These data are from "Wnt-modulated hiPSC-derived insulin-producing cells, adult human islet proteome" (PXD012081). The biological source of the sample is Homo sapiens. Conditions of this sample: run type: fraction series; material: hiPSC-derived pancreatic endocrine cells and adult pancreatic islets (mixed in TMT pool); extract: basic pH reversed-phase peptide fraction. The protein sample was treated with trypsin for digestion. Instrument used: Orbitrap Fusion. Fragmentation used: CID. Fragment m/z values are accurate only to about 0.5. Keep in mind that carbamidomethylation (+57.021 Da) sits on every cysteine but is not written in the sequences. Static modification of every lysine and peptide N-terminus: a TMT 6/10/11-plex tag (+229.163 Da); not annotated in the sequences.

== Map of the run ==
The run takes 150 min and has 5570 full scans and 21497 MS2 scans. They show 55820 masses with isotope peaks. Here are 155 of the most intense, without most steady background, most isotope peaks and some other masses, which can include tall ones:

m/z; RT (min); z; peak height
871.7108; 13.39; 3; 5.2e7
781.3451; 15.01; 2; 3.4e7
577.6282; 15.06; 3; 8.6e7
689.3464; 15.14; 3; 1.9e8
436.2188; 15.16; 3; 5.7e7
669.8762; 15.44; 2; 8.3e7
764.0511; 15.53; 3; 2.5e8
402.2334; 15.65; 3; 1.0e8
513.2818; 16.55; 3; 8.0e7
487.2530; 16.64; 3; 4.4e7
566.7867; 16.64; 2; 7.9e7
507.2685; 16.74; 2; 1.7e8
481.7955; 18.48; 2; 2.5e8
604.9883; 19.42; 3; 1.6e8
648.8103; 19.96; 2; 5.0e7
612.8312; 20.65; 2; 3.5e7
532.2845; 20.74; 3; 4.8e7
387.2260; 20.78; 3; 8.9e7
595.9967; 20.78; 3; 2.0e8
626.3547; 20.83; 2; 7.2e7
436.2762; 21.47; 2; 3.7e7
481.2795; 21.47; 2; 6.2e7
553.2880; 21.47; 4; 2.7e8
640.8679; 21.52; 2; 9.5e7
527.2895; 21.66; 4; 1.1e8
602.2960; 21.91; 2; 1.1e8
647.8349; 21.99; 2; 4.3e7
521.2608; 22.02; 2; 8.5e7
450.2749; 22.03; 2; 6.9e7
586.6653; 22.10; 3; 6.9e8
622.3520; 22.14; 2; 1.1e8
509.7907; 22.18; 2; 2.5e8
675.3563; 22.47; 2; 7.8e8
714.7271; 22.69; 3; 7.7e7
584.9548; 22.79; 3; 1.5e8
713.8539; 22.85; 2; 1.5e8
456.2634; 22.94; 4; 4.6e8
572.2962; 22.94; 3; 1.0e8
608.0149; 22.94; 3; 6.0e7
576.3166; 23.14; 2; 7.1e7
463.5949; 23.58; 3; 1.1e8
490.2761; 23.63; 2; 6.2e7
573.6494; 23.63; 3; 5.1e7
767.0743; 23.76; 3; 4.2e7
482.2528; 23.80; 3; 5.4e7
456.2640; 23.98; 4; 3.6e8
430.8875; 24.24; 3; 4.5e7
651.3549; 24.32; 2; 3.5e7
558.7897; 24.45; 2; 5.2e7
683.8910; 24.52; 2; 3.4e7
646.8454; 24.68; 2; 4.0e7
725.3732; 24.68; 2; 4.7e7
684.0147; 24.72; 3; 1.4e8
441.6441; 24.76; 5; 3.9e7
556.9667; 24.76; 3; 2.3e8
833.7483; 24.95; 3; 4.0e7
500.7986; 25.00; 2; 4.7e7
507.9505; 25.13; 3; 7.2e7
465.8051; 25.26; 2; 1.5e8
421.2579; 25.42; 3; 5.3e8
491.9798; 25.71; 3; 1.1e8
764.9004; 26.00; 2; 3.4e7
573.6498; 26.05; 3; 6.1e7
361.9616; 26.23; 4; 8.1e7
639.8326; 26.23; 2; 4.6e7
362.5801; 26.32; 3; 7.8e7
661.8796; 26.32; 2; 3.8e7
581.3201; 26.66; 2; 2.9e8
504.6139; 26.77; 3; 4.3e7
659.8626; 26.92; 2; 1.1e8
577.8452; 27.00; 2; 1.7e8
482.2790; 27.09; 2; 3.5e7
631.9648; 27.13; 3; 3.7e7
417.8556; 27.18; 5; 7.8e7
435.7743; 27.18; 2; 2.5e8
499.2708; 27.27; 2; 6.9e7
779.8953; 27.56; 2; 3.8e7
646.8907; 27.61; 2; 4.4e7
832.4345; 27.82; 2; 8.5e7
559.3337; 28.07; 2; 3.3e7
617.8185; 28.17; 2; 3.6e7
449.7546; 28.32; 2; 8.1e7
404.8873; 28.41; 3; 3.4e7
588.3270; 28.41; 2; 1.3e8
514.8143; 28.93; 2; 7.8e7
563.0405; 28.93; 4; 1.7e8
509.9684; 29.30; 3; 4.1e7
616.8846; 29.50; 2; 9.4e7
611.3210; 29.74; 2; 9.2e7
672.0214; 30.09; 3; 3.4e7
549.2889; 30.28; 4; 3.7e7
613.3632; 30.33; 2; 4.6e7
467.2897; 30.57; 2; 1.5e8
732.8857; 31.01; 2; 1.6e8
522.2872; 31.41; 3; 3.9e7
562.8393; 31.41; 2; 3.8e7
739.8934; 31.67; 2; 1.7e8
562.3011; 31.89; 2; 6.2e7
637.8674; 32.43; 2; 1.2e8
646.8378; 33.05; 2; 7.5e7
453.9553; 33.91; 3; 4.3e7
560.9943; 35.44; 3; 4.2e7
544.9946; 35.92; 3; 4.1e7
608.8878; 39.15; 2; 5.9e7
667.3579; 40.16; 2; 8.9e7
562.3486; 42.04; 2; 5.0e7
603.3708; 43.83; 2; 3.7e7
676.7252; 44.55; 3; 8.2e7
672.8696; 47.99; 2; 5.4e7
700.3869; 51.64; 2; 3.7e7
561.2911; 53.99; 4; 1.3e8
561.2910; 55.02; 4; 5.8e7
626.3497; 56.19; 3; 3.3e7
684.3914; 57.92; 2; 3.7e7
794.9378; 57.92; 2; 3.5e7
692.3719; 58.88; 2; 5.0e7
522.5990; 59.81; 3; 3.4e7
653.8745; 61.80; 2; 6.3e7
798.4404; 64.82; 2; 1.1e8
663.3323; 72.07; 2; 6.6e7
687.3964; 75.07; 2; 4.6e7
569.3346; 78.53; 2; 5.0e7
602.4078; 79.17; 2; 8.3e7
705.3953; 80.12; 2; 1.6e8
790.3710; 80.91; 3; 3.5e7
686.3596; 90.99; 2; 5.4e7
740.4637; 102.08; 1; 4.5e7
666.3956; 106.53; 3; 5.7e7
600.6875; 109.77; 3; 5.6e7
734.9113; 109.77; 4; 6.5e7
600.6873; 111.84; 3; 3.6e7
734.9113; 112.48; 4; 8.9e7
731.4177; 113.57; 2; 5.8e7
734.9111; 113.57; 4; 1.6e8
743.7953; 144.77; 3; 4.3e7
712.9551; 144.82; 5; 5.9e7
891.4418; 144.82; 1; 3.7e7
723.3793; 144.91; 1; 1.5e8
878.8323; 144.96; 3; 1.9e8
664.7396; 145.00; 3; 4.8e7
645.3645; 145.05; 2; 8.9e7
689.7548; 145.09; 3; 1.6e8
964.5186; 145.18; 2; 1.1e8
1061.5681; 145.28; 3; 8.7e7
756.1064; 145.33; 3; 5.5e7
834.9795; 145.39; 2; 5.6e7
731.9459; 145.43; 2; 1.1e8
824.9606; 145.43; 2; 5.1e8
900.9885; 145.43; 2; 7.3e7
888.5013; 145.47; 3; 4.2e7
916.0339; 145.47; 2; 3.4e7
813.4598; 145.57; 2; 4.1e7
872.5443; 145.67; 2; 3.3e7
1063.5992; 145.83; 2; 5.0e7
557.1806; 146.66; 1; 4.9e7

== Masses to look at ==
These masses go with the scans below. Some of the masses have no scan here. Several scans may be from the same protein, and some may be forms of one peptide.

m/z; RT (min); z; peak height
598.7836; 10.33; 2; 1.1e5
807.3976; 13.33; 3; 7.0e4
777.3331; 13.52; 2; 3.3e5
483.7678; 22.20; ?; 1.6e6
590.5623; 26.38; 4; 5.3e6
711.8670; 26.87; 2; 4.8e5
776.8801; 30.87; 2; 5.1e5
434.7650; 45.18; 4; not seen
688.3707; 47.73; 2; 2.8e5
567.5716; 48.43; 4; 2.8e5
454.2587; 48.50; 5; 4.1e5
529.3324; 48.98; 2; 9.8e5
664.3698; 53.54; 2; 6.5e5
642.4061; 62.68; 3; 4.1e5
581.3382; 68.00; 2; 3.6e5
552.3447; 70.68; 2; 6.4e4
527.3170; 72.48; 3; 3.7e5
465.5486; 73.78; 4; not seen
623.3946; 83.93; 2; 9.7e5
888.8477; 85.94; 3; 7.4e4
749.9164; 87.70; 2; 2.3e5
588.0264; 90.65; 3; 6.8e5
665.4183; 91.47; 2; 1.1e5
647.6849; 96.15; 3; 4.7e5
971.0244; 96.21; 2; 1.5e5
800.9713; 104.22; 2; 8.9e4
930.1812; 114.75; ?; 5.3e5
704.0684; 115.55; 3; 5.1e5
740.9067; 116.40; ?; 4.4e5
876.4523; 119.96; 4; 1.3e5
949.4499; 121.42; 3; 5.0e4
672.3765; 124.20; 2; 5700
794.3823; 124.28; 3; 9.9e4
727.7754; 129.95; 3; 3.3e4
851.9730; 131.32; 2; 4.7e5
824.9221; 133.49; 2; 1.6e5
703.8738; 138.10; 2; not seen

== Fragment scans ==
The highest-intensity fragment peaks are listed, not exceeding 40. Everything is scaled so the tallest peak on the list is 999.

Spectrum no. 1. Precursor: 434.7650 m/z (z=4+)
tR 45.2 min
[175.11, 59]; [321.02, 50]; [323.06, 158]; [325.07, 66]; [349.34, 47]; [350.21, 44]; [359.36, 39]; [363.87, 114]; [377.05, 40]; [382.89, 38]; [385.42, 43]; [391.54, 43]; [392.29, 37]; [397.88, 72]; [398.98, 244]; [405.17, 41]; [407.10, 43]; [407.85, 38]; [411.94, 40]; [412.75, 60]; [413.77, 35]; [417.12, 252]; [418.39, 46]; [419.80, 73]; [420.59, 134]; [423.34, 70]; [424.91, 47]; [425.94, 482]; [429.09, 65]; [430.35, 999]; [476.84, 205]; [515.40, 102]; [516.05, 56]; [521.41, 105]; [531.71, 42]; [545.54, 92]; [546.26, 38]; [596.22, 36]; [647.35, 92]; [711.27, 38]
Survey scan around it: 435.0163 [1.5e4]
Assignments: 175.11 -> y1; 363.87 -> b4^2; 417.12 -> y3; 420.59 -> b5^2; 430.35 -> parent-H2O^4; 476.84 -> b6^2; 521.41 -> b11^3; 545.54 -> b7^2; 546.26 -> y4; 647.35 -> y5
Proposed peptide: RQVILLHTELER (99%)
Source protein: Dephospho-CoA kinase domain-containing protein (DCAKD, Q8WVC6)

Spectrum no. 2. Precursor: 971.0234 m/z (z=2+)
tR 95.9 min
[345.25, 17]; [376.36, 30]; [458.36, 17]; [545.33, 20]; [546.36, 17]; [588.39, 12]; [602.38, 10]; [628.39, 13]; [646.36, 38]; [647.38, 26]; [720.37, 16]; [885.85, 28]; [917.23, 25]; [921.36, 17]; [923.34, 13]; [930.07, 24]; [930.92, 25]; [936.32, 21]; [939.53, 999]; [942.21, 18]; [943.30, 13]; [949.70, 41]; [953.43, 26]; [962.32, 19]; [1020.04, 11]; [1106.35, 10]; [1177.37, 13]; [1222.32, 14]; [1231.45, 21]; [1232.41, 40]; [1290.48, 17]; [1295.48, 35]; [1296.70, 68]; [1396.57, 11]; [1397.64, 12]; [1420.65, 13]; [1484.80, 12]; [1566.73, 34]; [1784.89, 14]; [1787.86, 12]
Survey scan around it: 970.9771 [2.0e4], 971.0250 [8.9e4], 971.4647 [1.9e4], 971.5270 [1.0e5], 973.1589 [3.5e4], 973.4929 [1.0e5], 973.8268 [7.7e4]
Assignments: 376.36 -> y1; 545.33 -> b3; 646.36 -> b4; 1295.48 -> y9
Proposed peptide: DLSTPAQYALM[+15.9949]EK (90%)
Source protein: Ras-related protein Rab-34 (RAB34, Q9BZG1)

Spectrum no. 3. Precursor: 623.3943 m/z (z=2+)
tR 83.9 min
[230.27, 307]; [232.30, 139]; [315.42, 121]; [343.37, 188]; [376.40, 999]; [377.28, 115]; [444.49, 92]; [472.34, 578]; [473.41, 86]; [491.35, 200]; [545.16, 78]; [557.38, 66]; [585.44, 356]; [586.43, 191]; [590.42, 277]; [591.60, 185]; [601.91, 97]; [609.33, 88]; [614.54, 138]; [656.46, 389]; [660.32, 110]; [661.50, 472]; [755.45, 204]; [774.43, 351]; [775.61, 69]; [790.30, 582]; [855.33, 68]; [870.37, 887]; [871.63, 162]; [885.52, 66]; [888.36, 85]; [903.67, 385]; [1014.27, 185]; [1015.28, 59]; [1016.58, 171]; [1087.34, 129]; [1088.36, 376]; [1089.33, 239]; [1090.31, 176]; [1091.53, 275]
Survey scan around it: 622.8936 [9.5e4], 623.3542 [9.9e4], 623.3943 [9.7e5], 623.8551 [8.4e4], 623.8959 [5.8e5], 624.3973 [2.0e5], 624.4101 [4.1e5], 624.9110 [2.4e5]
Assignments: 315.42 -> a1; 343.37 -> b1; 376.40 -> y1; 377.28 -> y1 M+1; 444.49 -> a2; 472.34 -> b2; 473.41 -> b2 M+1; 491.35 -> y2; 557.38 -> a3; 585.44 -> b3; 590.42 -> y3; 614.54 -> parent-H2O^2; 656.46 -> b4; 661.50 -> y4; 755.45 -> b5; 774.43 -> y5; 775.61 -> y5 M+1; 870.37 -> b6; 885.52 -> y6-H2O; 903.67 -> y6
Proposed peptide: LELAVDK (99%)
Source protein: Pannexin-1 (PANX1, Q96RD7)

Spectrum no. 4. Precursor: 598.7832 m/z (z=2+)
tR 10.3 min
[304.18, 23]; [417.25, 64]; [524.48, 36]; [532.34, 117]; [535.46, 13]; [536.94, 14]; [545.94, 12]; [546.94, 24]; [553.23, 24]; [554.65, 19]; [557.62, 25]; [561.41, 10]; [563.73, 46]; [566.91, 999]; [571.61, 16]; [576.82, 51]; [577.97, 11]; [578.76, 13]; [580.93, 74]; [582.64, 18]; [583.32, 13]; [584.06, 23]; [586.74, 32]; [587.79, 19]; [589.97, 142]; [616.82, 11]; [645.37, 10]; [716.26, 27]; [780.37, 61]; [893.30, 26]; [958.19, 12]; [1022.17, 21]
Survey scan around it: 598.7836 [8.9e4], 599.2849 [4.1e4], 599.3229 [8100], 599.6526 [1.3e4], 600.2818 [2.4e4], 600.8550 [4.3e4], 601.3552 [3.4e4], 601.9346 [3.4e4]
Assignments: 304.18 -> y2; 417.25 -> y3; 532.34 -> y4; 589.97 -> parent-H2O^2; 780.37 -> b4; 893.30 -> b5
Proposed peptide: CM[+15.9949]QDLER (99%)
Source protein: Tetratricopeptide repeat protein 28 (TTC28, Q96AY4)

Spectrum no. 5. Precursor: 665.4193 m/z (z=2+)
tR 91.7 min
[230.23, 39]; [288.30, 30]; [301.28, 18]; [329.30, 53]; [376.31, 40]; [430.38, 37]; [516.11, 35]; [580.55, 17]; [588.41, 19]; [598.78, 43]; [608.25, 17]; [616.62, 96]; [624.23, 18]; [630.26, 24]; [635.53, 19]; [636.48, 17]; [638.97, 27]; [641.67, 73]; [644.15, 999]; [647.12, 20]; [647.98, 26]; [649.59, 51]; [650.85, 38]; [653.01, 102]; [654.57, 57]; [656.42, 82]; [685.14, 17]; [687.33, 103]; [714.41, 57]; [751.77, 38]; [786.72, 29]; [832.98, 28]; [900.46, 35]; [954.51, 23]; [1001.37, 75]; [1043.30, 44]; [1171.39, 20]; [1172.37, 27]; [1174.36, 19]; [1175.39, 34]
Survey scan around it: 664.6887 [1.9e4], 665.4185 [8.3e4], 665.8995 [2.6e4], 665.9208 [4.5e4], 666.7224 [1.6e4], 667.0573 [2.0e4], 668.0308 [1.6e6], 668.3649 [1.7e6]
Assignments: 301.28 -> a1; 329.30 -> b1; 376.31 -> y1; 430.38 -> b2; 588.41 -> a3; 616.62 -> b3; 656.42 -> parent-H2O^2; 687.33 -> b4; 714.41 -> y5; 900.46 -> y6; 954.51 -> b7
Proposed peptide: VTWAPGLK (99%)
Source protein: Integrator complex assembly factor WDR73 (WDR73, Q6P4I2)

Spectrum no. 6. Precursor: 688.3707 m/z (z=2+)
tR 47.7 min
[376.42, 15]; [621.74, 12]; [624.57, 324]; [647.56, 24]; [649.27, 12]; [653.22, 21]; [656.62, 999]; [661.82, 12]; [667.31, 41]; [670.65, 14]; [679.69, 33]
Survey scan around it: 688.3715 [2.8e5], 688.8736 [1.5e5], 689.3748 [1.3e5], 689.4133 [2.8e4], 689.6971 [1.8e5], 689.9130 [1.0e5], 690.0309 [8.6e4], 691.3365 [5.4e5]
Assignments: 653.22 -> b3
Proposed peptide: FM[+15.9949]EM[+15.9949]LSK (90%)
Source protein: AP-1 complex subunit beta-1 (AP1B1, Q10567)

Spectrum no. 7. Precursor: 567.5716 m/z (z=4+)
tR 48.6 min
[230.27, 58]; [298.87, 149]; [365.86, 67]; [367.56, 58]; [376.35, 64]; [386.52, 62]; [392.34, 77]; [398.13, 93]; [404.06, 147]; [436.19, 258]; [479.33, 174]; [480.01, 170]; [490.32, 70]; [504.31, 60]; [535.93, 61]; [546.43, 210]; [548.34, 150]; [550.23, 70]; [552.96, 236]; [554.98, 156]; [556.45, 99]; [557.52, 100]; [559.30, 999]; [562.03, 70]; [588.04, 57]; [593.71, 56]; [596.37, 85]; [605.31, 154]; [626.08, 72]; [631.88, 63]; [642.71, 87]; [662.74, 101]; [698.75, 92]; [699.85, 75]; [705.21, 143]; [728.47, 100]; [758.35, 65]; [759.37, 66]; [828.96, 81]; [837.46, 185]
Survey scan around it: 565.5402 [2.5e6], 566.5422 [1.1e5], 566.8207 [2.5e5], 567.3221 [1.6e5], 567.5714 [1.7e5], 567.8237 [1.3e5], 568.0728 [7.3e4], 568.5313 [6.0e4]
Assignments: 376.35 -> y1; 479.33 -> y4^2; 490.32 -> b2; 559.30 -> a3; 605.31 -> y6^2; 642.71 -> y12^3; 662.74 -> y7^2; 758.35 -> b5
Proposed peptide: IFPGNWDNHSHKK (95%)
Source protein: Lactadherin (MFGE8, Q08431)

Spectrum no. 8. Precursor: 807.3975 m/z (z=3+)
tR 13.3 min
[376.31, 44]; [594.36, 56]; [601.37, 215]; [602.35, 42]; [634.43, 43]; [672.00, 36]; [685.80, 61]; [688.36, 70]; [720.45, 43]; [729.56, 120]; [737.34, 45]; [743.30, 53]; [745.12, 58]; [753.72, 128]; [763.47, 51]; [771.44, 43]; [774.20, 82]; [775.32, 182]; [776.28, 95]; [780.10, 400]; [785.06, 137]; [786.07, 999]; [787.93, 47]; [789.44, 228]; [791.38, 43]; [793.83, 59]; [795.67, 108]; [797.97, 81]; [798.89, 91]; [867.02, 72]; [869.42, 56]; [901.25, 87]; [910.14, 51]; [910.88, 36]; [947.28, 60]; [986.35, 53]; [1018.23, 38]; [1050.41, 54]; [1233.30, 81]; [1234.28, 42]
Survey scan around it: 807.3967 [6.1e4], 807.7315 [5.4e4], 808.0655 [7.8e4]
Assignments: 376.31 -> y1; 594.36 -> y8^2; 601.37 -> y3; 602.35 -> y3 M+1; 685.80 -> b11^2; 688.36 -> y4; 729.56 -> b12^2; 737.34 -> y11^2; 867.02 -> b14^2; 901.25 -> b15-H2O^2; 947.28 -> b7; 1018.23 -> b8; 1050.41 -> y7; 1233.30 -> b10; 1234.28 -> b10 M+1
Proposed peptide: TESSPSEASQHSM[+15.9949]QSPQK (99%)
Source protein: Sex comb on midleg-like protein 2 (SCML2, Q9UQR0)

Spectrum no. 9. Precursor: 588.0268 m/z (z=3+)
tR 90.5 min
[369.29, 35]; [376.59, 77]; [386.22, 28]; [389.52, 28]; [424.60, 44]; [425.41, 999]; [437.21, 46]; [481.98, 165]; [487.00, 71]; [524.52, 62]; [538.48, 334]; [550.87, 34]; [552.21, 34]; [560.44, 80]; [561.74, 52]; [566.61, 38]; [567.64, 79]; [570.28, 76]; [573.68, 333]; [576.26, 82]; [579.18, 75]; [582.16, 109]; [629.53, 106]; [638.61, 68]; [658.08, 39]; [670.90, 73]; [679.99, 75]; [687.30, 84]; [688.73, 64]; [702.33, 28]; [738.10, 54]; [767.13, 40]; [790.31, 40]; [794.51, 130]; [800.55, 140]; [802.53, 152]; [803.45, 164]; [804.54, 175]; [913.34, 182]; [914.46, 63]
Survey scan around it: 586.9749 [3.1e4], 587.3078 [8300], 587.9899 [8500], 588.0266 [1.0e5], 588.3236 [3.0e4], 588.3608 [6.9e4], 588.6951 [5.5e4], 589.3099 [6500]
Assignments: 386.22 -> y3; 425.41 -> b3^2; 481.98 -> b4^2; 487.00 -> y4; 538.48 -> b5^2; 582.16 -> parent-H2O^3; 629.53 -> b7-H2O^2; 687.30 -> y6; 794.51 -> b10^2; 800.55 -> y7; 913.34 -> y8; 914.46 -> y8 M+1
Proposed peptide: KFDILVTTPNR (99%)
Source protein: Probable ATP-dependent RNA helicase DDX52 (DDX52, Q9Y2R4)

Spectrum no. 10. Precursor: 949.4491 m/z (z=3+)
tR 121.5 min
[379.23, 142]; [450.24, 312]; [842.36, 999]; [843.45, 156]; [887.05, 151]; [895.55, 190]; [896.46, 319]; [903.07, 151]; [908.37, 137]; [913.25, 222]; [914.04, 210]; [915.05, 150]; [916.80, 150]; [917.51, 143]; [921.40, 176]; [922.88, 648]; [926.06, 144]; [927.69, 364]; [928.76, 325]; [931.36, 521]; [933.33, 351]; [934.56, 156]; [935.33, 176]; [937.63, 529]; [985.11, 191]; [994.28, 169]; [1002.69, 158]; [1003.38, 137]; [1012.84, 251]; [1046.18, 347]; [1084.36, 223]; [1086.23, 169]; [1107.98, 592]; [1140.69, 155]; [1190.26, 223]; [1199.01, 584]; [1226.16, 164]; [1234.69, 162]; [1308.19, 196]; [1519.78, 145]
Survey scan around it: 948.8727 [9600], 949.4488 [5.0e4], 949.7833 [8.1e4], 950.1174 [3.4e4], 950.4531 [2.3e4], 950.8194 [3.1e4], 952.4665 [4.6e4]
Assignments: 379.23 -> y3; 450.24 -> y4; 842.36 -> b6; 843.45 -> b6 M+1; 917.51 -> y9-H2O; 921.40 -> b7-H2O; 935.33 -> y9; 985.11 -> b15^2; 1002.69 -> y17^2; 1140.69 -> b18-H2O^2; 1199.01 -> b19^2; 1234.69 -> b20^2; 1308.19 -> b21^2; 1519.78 -> b11
Proposed peptide: NVVDGQPFTNW[+31.9898]YDNGSNQVAFGR (35%); something unlisted (65%)
Source protein: Pancreatic alpha-amylase (AMY2A, P04746) (or a close relative), if the peptide is right

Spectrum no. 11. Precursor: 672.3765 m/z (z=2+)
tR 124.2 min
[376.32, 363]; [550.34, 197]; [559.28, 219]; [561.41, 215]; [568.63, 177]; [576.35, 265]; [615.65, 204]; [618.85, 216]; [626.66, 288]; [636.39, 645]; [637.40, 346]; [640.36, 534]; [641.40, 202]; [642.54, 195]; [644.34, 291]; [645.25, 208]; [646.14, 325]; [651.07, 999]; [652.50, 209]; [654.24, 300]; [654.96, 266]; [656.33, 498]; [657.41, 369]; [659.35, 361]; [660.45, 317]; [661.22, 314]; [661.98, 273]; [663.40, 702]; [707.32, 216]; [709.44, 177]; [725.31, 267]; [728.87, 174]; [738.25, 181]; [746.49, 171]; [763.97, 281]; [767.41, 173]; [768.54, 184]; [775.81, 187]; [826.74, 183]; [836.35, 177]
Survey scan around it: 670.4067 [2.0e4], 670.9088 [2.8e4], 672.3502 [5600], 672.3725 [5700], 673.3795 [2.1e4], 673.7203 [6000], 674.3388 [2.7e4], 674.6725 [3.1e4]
Assignments: 376.32 -> y1; 559.28 -> y3-NH3; 576.35 -> y3; 663.40 -> parent-H2O^2; 707.32 -> y4; 768.54 -> b4; 836.35 -> y5
Proposed peptide: FMEMLSK (95%)
Source protein: AP-1 complex subunit beta-1 (AP1B1, Q10567)

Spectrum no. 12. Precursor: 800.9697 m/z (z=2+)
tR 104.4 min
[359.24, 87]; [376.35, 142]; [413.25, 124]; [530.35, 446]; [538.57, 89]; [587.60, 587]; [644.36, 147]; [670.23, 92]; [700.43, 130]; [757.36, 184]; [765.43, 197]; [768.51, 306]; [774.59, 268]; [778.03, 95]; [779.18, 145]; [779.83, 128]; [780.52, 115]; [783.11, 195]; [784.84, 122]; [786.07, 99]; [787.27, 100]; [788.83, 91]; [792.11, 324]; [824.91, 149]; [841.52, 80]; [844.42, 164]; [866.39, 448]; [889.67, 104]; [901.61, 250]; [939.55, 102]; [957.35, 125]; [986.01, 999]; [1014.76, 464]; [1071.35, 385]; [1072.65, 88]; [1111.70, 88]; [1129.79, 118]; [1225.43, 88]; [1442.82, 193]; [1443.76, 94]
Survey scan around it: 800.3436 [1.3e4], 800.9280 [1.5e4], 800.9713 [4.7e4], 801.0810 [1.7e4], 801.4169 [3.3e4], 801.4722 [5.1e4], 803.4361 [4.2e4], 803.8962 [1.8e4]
Assignments: 359.24 -> b1; 376.35 -> y1; 530.35 -> y3; 587.60 -> b3; 644.36 -> y4; 700.43 -> b4; 757.36 -> y5 or b5; 792.11 -> parent-H2O^2; 844.42 -> y6 or b6; 901.61 -> y7; 939.55 -> b7-H2O; 957.35 -> b7; 1014.76 -> y8; 1071.35 -> b8; 1111.70 -> y9-H2O; 1129.79 -> y9
Proposed peptide: ELDLGSLNPGK (99%)
Source protein: Hexokinase HKDC1 (HKDC1, Q2TB90)

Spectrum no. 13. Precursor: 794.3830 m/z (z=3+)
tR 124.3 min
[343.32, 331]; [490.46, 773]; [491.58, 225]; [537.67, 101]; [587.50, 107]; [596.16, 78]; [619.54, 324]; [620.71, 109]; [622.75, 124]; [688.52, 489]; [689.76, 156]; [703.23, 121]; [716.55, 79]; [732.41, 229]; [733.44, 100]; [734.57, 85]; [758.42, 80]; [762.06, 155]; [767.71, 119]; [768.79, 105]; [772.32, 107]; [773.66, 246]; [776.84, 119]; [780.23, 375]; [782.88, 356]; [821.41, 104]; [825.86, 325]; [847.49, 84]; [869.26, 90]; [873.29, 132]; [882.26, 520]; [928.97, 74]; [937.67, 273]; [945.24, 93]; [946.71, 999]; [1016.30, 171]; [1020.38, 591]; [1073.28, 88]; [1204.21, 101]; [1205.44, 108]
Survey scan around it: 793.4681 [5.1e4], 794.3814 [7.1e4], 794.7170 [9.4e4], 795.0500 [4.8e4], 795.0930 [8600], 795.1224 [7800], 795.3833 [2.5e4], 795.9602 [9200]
Assignments: 343.32 -> y3; 490.46 -> y4; 491.58 -> y4 M+1; 587.50 -> b3; 619.54 -> y5; 620.71 -> y5 M+1; 688.52 -> b4; 732.41 -> y6; 733.44 -> y6 M+1; 825.86 -> b13^2; 847.49 -> y15^2; 873.29 -> b14-H2O^2; 882.26 -> b14^2; 937.67 -> b15-H2O^2; 946.71 -> b15^2; 1020.38 -> b16^2
Proposed peptide: VEETPCAGSTDCILEFPAR (99%)
Source protein: Extracellular tyrosine-protein kinase PKDCC (PKDCC, Q504Y2)

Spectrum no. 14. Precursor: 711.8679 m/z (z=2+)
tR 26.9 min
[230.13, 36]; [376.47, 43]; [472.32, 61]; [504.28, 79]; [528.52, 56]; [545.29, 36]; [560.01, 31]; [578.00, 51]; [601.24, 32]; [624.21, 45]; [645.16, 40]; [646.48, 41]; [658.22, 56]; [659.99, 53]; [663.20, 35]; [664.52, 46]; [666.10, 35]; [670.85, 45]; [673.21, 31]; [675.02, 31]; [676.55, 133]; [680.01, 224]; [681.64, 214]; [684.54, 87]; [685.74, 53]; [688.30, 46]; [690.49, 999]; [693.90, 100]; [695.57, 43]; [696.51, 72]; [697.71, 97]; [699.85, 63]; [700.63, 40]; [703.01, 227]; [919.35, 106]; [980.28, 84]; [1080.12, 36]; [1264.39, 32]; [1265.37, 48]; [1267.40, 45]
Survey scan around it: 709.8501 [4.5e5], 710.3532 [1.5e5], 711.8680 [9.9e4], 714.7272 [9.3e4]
Assignments: 504.28 -> y4; 601.24 -> y5-H2O; 703.01 -> parent-H2O^2; 919.35 -> b7
Proposed peptide: LSASSEDISER (90%)
Source protein: Mitogen-activated protein kinase kinase kinase 1 (MAP3K1, Q13233)

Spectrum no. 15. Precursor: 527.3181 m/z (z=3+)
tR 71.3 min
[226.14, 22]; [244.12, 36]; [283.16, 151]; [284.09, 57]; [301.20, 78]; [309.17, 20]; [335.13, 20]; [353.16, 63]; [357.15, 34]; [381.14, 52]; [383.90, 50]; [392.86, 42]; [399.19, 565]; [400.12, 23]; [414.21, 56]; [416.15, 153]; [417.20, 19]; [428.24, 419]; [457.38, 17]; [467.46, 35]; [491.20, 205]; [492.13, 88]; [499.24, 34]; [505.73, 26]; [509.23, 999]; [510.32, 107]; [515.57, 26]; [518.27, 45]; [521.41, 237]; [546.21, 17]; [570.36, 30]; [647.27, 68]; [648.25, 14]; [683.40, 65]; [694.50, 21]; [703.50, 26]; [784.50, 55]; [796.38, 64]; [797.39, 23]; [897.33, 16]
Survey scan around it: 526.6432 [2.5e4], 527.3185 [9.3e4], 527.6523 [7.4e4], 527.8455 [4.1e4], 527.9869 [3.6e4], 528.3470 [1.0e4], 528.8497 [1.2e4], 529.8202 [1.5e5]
Against scan 1, the neutral mass is about 156.10 Da lighter. Shared peaks include scan 1's y4 and y5. Shifted by that mass, divided by the ion's charge: scan 1's b6^2 to 399.19 (b5^2 here), b7^2 to 467.46 (b6^2 here).
Assignments: 392.86 -> y6^2; 399.19 -> b5^2; 457.38 -> b2; 467.46 -> b6^2; 505.73 -> y8^2; 509.23 -> b7-H2O^2 or b7-NH3^2; 521.41 -> parent-H2O^3; 546.21 -> y4; 570.36 -> b3; 647.27 -> y5; 648.25 -> y5 M+1; 683.40 -> b4; 703.50 -> b10^2; 784.50 -> y6; 796.38 -> b5; 797.39 -> b5 M+1; 897.33 -> y7
Proposed peptide: QVILLHTELER (99%)
Source protein: Dephospho-CoA kinase domain-containing protein (DCAKD, Q8WVC6)

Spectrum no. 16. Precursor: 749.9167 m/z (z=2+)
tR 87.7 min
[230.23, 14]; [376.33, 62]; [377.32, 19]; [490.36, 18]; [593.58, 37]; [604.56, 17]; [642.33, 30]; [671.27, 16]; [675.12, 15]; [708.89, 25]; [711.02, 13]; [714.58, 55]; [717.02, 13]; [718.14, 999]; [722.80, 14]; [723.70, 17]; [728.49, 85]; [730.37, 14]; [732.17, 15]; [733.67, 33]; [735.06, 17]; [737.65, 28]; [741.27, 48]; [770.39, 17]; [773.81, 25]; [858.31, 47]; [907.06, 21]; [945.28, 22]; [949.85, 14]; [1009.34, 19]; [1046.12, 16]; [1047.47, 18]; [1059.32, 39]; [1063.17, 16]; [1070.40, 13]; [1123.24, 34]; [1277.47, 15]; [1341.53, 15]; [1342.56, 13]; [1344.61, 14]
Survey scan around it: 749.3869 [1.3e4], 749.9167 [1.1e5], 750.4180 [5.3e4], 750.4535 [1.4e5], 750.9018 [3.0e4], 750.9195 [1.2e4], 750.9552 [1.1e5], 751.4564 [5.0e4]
Assignments: 376.33 -> y1; 733.67 -> y4
Proposed peptide: FIM[+15.9949]EELDK (90%)
Source protein: Pannexin-1 (PANX1, Q96RD7)

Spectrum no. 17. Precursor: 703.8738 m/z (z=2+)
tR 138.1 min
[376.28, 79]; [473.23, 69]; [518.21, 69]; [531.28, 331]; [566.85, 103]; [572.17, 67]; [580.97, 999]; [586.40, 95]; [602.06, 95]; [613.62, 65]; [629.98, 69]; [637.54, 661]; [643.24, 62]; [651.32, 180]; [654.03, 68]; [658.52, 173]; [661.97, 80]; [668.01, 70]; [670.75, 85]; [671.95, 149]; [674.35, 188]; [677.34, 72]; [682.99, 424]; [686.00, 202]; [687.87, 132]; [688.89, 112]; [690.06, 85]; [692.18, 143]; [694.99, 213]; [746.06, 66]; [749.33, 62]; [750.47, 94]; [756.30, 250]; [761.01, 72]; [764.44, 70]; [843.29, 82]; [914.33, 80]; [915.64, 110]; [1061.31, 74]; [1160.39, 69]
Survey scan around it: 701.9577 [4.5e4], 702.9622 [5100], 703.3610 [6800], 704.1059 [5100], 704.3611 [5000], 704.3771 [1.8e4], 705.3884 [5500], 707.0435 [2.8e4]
Assignments: 572.17 -> b3; 643.24 -> b4; 651.32 -> y6; 694.99 -> parent-H2O^2; 756.30 -> b5; 764.44 -> y7; 843.29 -> b6; 914.33 -> b7; 1061.31 -> b8; 1160.39 -> b9
Proposed peptide: DLNALSAM[+15.9949]VLD (90%)
Source protein: NEDD4-binding protein 1 (N4BP1, O75113)

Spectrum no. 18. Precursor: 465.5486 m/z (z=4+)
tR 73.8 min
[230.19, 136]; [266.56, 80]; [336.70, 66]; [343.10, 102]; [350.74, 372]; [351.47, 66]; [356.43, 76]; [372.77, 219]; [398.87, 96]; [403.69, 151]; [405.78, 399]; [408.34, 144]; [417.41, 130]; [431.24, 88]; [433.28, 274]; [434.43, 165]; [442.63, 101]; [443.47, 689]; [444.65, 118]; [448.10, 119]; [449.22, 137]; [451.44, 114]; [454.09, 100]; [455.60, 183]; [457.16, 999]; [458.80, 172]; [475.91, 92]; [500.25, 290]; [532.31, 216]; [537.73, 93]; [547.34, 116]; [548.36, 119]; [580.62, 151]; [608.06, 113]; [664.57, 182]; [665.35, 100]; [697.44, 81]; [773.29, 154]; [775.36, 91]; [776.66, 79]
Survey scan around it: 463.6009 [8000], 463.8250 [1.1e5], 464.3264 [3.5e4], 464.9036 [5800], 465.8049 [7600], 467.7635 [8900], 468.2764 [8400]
Assignments: 372.77 -> y5^2 or b5^3; 405.78 -> b6^3; 433.28 -> y2; 443.47 -> b7^3; 532.31 -> y3; 608.06 -> b6^2; 664.57 -> b7^2
Proposed peptide: YHLKDVIVGK (90%)
Source protein: Vacuolar protein sorting-associated protein 26A (VPS26A, O75436) (or a close relative)

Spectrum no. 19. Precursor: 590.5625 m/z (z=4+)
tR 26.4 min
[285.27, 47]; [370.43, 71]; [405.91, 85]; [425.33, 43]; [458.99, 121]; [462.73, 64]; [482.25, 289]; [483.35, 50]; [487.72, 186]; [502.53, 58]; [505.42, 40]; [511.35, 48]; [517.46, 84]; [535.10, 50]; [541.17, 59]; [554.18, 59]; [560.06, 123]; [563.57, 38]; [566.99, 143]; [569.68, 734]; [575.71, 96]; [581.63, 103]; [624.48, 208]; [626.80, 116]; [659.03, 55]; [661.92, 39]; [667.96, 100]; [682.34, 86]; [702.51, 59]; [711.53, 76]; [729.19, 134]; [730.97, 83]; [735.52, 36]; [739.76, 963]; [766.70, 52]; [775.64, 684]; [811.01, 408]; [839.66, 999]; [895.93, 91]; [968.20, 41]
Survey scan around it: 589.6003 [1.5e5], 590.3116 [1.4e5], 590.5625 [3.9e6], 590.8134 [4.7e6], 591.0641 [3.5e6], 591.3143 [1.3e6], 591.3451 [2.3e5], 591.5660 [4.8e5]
Assignments: 285.27 -> y5^2; 370.43 -> y7^2; 405.91 -> y8^2; 425.33 -> y3; 458.99 -> b4^2; 482.25 -> y4 or y15^3; 502.53 -> b5^2; 566.99 -> b6^2; 569.68 -> y5; 624.48 -> b7^2; 667.96 -> b8^2 or y18^3; 682.34 -> y6; 702.51 -> b9-H2O^2; 711.53 -> b9^2; 729.19 -> b18^3; 730.97 -> b10-H2O^2; 739.76 -> y7 or b10^2; 766.70 -> b11-H2O^2; 775.64 -> b11^2; 811.01 -> b12^2; 839.66 -> b13^2; 895.93 -> b14^2; 968.20 -> b16^2
Proposed peptide: EAEKSEDSSGAAGLSGLHR (99%)
Source protein: Protein polybromo-1 (PBRM1, Q86U86)

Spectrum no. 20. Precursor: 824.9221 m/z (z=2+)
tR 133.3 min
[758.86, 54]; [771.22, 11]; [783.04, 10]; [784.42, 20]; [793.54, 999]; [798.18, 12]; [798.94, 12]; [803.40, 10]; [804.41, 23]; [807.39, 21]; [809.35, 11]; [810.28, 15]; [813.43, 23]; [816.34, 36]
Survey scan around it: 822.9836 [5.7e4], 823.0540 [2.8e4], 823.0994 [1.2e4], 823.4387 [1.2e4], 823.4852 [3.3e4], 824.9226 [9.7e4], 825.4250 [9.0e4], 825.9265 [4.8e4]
Assignments: 793.54 -> y6
Proposed peptide: GM[+15.9949]AFFGLTEFQR (60%); something unlisted (40%)
Source protein: Heparan-sulfate 6-O-sulfotransferase 1 (HS6ST1, O60243), if the peptide is right

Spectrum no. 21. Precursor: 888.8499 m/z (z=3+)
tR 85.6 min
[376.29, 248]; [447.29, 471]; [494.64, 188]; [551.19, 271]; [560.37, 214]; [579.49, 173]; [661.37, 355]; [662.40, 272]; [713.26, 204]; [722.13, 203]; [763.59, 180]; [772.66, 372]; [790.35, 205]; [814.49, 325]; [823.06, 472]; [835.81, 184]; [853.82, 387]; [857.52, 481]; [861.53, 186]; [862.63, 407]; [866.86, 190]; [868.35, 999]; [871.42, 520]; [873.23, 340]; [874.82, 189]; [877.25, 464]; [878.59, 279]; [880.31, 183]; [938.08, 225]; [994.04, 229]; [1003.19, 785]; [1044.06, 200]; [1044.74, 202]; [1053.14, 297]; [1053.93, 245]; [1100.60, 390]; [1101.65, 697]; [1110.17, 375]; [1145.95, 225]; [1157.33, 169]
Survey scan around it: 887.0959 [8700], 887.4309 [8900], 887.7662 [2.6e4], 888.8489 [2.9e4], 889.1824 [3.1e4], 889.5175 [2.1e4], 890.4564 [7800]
Assignments: 376.29 -> y1; 447.29 -> y2; 494.64 -> b5^2; 551.19 -> b6^2; 560.37 -> y3; 579.49 -> b7^2; 661.37 -> y4; 722.13 -> b10^2; 763.59 -> b11-H2O^2; 772.66 -> b11^2; 790.35 -> y5; 823.06 -> b12^2; 868.35 -> y15^2; 878.59 -> b13-H2O^2; 938.08 -> b14^2; 1044.06 -> b16-H2O^2; 1053.14 -> b16^2; 1100.60 -> b6
Proposed peptide: KEITGIGPSTTTETETIAK (99%)
Source protein: Vacuolar protein sorting-associated protein 26A (VPS26A, O75436)

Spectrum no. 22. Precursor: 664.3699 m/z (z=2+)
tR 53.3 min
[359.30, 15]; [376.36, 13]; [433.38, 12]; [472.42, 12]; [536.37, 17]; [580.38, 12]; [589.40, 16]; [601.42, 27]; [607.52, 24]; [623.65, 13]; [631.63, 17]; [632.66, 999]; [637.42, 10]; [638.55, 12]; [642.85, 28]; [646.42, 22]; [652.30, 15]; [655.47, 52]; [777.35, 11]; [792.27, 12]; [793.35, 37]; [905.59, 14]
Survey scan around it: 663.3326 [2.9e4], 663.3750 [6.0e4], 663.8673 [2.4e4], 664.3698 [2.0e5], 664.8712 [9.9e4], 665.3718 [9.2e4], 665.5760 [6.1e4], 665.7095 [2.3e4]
Assignments: 376.36 -> y1; 433.38 -> y2; 601.42 -> b3; 655.47 -> parent-H2O^2
Proposed peptide: ELEM[+15.9949]FGK (90%)
Source protein: Inactive tyrosine-protein kinase 7 (PTK7, Q13308)

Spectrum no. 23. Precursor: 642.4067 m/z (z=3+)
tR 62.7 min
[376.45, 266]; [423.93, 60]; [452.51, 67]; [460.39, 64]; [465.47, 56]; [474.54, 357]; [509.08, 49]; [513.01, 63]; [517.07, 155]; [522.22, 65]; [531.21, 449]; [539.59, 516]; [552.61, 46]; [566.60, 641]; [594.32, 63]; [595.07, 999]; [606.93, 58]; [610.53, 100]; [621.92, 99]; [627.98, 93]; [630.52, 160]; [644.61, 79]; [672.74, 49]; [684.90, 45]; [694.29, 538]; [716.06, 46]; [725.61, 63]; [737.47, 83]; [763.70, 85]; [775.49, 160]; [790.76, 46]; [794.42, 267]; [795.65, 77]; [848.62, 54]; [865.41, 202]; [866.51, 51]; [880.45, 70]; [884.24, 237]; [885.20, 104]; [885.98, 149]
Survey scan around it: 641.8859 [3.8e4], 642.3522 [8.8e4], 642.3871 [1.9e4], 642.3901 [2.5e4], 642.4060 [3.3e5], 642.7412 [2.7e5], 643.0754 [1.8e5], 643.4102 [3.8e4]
Assignments: 376.45 -> y1; 423.93 -> b4^2; 474.54 -> b5^2; 531.21 -> b6^2; 539.59 -> y2; 566.60 -> b7^2; 595.07 -> b8^2; 610.53 -> y10-H2O^2; 644.61 -> b9^2; 694.29 -> b10^2; 737.47 -> y4; 775.49 -> b11^2; 794.42 -> y5; 865.41 -> y6; 866.51 -> y6 M+1
Proposed peptide: KTGTTIAGVVYK (99%)
Source protein: Proteasome subunit beta type-7 (PSMB7, Q99436)

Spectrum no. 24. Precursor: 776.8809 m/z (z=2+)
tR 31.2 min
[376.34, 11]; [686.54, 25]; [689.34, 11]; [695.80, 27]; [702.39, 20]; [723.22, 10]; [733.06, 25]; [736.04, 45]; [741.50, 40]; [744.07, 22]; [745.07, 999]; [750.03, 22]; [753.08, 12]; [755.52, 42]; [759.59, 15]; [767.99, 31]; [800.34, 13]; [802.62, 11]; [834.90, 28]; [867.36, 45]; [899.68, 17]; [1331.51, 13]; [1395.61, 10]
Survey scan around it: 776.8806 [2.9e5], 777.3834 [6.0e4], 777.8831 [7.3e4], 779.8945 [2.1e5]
Assignments: 376.34 -> y1; 686.54 -> y3; 767.99 -> parent-H2O^2; 867.36 -> b5
Proposed peptide: SM[+15.9949]CENFYK (90%)
Source protein: Synaptojanin-1 (SYNJ1, O43426)

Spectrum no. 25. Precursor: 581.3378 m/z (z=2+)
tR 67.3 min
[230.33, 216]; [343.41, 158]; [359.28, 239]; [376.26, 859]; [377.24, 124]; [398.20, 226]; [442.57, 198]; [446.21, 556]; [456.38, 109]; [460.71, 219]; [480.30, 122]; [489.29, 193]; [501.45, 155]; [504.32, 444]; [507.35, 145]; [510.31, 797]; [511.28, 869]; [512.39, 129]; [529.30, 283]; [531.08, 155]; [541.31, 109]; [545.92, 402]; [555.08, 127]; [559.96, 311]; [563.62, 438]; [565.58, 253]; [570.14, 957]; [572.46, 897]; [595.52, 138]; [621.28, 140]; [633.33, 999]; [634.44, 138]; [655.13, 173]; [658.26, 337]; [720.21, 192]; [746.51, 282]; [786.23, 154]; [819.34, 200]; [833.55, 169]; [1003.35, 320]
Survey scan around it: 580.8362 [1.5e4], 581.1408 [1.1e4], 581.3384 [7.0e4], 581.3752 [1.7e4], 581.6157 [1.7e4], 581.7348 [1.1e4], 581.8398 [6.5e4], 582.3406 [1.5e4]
Assignments: 343.41 -> b1; 501.45 -> a3; 504.32 -> y4; 511.28 -> b3-H2O; 512.39 -> b3-H2O M+1; 529.30 -> b3; 572.46 -> parent-H2O^2; 633.33 -> y5; 634.44 -> y5 M+1; 658.26 -> b4; 720.21 -> y6; 819.34 -> y7
Proposed peptide: LVSELESR (45%); something unlisted (55%)
Source protein: TMF-regulated nuclear protein 1 (TRNP1, Q6NT89), if the peptide is right

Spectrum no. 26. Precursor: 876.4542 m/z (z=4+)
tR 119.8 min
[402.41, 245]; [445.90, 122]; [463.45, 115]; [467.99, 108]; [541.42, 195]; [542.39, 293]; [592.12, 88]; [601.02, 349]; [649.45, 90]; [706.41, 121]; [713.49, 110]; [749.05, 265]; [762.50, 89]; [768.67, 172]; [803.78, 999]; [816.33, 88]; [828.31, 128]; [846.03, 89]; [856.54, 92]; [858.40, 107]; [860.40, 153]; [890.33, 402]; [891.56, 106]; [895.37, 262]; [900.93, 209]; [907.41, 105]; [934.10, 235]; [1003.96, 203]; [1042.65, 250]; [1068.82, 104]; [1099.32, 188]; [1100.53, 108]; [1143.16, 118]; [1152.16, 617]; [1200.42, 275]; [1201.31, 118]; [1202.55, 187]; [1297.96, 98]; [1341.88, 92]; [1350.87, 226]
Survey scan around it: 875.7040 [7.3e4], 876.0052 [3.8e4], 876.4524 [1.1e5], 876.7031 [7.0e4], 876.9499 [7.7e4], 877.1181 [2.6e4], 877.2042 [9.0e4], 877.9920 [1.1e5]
Assignments: 402.41 -> y6^2; 445.90 -> y7^2; 463.45 -> y2; 542.39 -> b4; 601.02 -> b10^2; 649.45 -> y4; 706.41 -> y5; 768.67 -> b6; 803.78 -> y6; 890.33 -> y7; 907.41 -> b17^2; 934.10 -> b18-H2O^2; 1003.96 -> y18^2; 1042.65 -> b20^2; 1143.16 -> y22-H2O^2; 1152.16 -> y22^2; 1202.55 -> y23^2; 1341.88 -> b26-H2O^2; 1350.87 -> b26^2 or b12-H2O
Proposed peptide: AGLAPETTETPAGASETAQATDLSLSPGGESK (90%)
Source protein: Proline-rich transmembrane protein 2 (PRRT2, Q7Z6L0)

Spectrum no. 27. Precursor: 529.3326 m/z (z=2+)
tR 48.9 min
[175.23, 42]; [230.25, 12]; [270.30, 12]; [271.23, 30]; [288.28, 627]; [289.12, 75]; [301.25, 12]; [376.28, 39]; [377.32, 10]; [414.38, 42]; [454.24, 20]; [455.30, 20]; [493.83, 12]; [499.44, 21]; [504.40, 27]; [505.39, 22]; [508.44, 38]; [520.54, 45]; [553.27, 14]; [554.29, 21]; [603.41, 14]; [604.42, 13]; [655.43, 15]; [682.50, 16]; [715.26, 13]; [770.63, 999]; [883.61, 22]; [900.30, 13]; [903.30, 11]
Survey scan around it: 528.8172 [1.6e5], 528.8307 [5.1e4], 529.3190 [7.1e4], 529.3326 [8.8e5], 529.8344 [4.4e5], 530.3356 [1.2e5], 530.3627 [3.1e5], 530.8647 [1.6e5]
Assignments: 175.23 -> y1; 271.23 -> y2-NH3; 288.28 -> y2; 301.25 -> b1; 414.38 -> b2; 499.44 -> a3; 520.54 -> parent-H2O^2; 770.63 -> b5; 883.61 -> b6
Proposed peptide: ALIQDIR (55%); AILQDLR (10%); ALLQDLR (10%); something unlisted (25%)
The I/L forms fit the peaks equally well.
Source protein: Vesicle transport protein SEC20 (BNIP1, Q12981) (or a close relative), if the peptide is right

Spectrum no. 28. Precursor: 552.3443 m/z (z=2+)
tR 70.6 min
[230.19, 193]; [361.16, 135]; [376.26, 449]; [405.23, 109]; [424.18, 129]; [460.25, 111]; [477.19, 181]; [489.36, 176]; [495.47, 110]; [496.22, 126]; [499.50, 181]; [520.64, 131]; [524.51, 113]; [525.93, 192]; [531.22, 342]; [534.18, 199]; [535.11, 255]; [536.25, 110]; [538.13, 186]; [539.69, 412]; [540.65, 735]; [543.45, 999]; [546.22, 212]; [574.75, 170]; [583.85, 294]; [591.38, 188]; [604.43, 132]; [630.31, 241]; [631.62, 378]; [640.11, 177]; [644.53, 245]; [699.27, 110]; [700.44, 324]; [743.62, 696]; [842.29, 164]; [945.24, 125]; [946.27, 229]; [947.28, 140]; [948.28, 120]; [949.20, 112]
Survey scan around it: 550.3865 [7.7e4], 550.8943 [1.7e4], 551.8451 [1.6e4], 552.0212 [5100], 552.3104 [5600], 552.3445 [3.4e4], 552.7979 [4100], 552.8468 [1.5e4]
Assignments: 361.16 -> y3 or b1; 460.25 -> b2; 531.22 -> b3; 543.45 -> parent-H2O^2; 630.31 -> b4; 644.53 -> y6; 743.62 -> y7
Proposed peptide: MVAVLVSR (99%)
Source protein: Protein YIPF3 (YIPF3, Q9GZM5)

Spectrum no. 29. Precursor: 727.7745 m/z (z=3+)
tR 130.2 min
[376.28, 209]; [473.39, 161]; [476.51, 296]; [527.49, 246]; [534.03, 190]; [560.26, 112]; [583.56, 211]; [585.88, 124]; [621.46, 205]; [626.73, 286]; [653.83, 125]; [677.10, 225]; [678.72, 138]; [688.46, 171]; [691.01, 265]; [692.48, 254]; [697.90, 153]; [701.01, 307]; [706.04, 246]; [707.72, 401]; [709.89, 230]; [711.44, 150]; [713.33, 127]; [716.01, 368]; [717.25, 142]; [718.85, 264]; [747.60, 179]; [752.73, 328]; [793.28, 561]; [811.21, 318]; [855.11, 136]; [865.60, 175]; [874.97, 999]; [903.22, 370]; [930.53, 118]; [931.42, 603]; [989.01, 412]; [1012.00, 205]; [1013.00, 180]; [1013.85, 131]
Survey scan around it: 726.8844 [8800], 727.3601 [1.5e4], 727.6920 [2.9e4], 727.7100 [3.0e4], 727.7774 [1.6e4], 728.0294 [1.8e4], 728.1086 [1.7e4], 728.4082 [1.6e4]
Assignments: 376.28 -> y1; 473.39 -> y2; 527.49 -> b8^2; 560.26 -> y3; 688.46 -> y4; 691.01 -> b11^2; 707.72 -> y11^2; 747.60 -> b12^2; 811.21 -> b13^2; 855.11 -> b14^2
Proposed peptide: RVLGILGDVNNIQSPK (90%)
Source protein: Ral GTPase-activating protein subunit alpha-2 (RALGAPA2, Q2PPJ7)

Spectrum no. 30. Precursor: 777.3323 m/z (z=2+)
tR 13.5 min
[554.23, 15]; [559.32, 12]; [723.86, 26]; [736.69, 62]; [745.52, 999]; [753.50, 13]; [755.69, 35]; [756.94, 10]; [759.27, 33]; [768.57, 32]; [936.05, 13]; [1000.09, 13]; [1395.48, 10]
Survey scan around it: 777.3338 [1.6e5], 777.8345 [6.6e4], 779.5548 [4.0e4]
Assignments: 554.23 -> y4; 768.57 -> parent-H2O^2
Proposed peptide: CNM[+15.9949]GYEYSER (60%); something unlisted (40%)
Source protein: Complement factor H (CFH, P08603), if the peptide is right

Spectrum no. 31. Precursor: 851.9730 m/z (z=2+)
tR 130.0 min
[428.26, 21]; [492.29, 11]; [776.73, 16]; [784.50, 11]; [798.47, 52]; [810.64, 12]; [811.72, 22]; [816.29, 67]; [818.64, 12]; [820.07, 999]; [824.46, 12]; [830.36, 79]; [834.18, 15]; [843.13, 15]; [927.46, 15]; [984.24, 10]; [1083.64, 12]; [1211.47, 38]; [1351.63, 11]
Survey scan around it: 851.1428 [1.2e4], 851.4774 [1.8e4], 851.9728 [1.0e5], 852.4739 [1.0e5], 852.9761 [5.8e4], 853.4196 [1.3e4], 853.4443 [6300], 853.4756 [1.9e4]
Assignments: 816.29 -> b6-NH3; 1211.47 -> y11
Proposed peptide: M[+15.9949]DQGVGLVLQELR (90%)
Source protein: N-sulphoglucosamine sulphohydrolase (SGSH, P51688)

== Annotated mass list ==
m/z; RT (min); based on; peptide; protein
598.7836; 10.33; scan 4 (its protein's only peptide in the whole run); CM[+15.9949]QDLER; TTC28 (rests on one peptide)
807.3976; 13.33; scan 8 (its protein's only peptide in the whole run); TESSPSEASQHSM[+15.9949]QSPQK; SCML2 (rests on one peptide)
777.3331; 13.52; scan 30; CNM[+15.9949]GYEYSER (uncertain); CFH, if the peptide is right
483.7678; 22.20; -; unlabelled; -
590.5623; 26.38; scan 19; EAEKSEDSSGAAGLSGLHR; PBRM1
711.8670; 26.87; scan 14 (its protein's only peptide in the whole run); LSASSEDISER; MAP3K1 (rests on one peptide)
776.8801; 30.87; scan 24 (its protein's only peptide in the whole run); SM[+15.9949]CENFYK; SYNJ1 (rests on one peptide)
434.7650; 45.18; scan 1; RQVILLHTELER; DCAKD
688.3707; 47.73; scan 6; FM[+15.9949]EM[+15.9949]LSK; AP1B1
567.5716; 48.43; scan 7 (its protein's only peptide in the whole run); IFPGNWDNHSHKK; MFGE8 (rests on one peptide)
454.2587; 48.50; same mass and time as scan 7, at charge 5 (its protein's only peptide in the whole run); IFPGNWDNHSHKK; MFGE8 (rests on one peptide)
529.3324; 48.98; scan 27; ALIQDIR (uncertain); BNIP1 (or a close relative), if the peptide is right
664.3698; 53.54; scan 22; ELEM[+15.9949]FGK; PTK7
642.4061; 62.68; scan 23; KTGTTIAGVVYK; PSMB7
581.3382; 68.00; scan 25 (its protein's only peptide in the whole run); LVSELESR (only a guess); TRNP1, if the peptide is right (rests on one peptide)
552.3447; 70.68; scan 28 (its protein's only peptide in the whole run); MVAVLVSR; YIPF3 (rests on one peptide)
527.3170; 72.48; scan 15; QVILLHTELER; DCAKD
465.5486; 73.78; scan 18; YHLKDVIVGK; VPS26A (or a close relative)
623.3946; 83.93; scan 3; LELAVDK; PANX1
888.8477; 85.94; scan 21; KEITGIGPSTTTETETIAK; VPS26A
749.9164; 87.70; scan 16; FIM[+15.9949]EELDK; PANX1
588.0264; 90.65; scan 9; KFDILVTTPNR; DDX52
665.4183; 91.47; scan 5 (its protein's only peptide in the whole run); VTWAPGLK; WDR73 (rests on one peptide)
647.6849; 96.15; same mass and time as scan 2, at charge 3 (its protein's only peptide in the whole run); DLSTPAQYALM[+15.9949]EK; RAB34 (rests on one peptide)
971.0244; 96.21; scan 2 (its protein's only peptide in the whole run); DLSTPAQYALM[+15.9949]EK; RAB34 (rests on one peptide)
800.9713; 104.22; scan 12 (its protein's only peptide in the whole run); ELDLGSLNPGK; HKDC1 (rests on one peptide)
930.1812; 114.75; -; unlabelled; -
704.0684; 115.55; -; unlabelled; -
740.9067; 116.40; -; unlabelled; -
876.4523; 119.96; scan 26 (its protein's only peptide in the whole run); AGLAPETTETPAGASETAQATDLSLSPGGESK; PRRT2 (rests on one peptide)
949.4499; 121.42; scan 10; NVVDGQPFTNW[+31.9898]YDNGSNQVAFGR (only a guess); AMY2A (or a close relative), if the peptide is right
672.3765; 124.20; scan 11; FMEMLSK; AP1B1
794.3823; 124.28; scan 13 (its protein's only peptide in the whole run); VEETPCAGSTDCILEFPAR; PKDCC (rests on one peptide)
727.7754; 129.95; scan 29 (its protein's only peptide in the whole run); RVLGILGDVNNIQSPK; RALGAPA2 (rests on one peptide)
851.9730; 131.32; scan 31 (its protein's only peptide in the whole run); M[+15.9949]DQGVGLVLQELR; SGSH (rests on one peptide)
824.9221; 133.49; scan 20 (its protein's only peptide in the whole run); GM[+15.9949]AFFGLTEFQR (uncertain); HS6ST1, if the peptide is right (rests on one peptide)
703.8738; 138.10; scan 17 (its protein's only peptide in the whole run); DLNALSAM[+15.9949]VLD; N4BP1 (rests on one peptide)

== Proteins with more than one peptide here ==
- Scans 1 and 15: 2 peptides of Dephospho-CoA kinase domain-containing protein (DCAKD, Q8WVC6). These scans cover residues 187-198 of its 231 residues.
- Scans 3 and 16: 2 peptides of Pannexin-1 (PANX1, Q96RD7). These scans cover residues 30-36 and 141-148 of its 426 residues.
- Scans 18 and 21: 2 peptides of Vacuolar protein sorting-associated protein 26A (VPS26A, O75436). These scans cover residues 185-194 and 214-232 of its 327 residues. 1 of the peptides could also come from a close relative.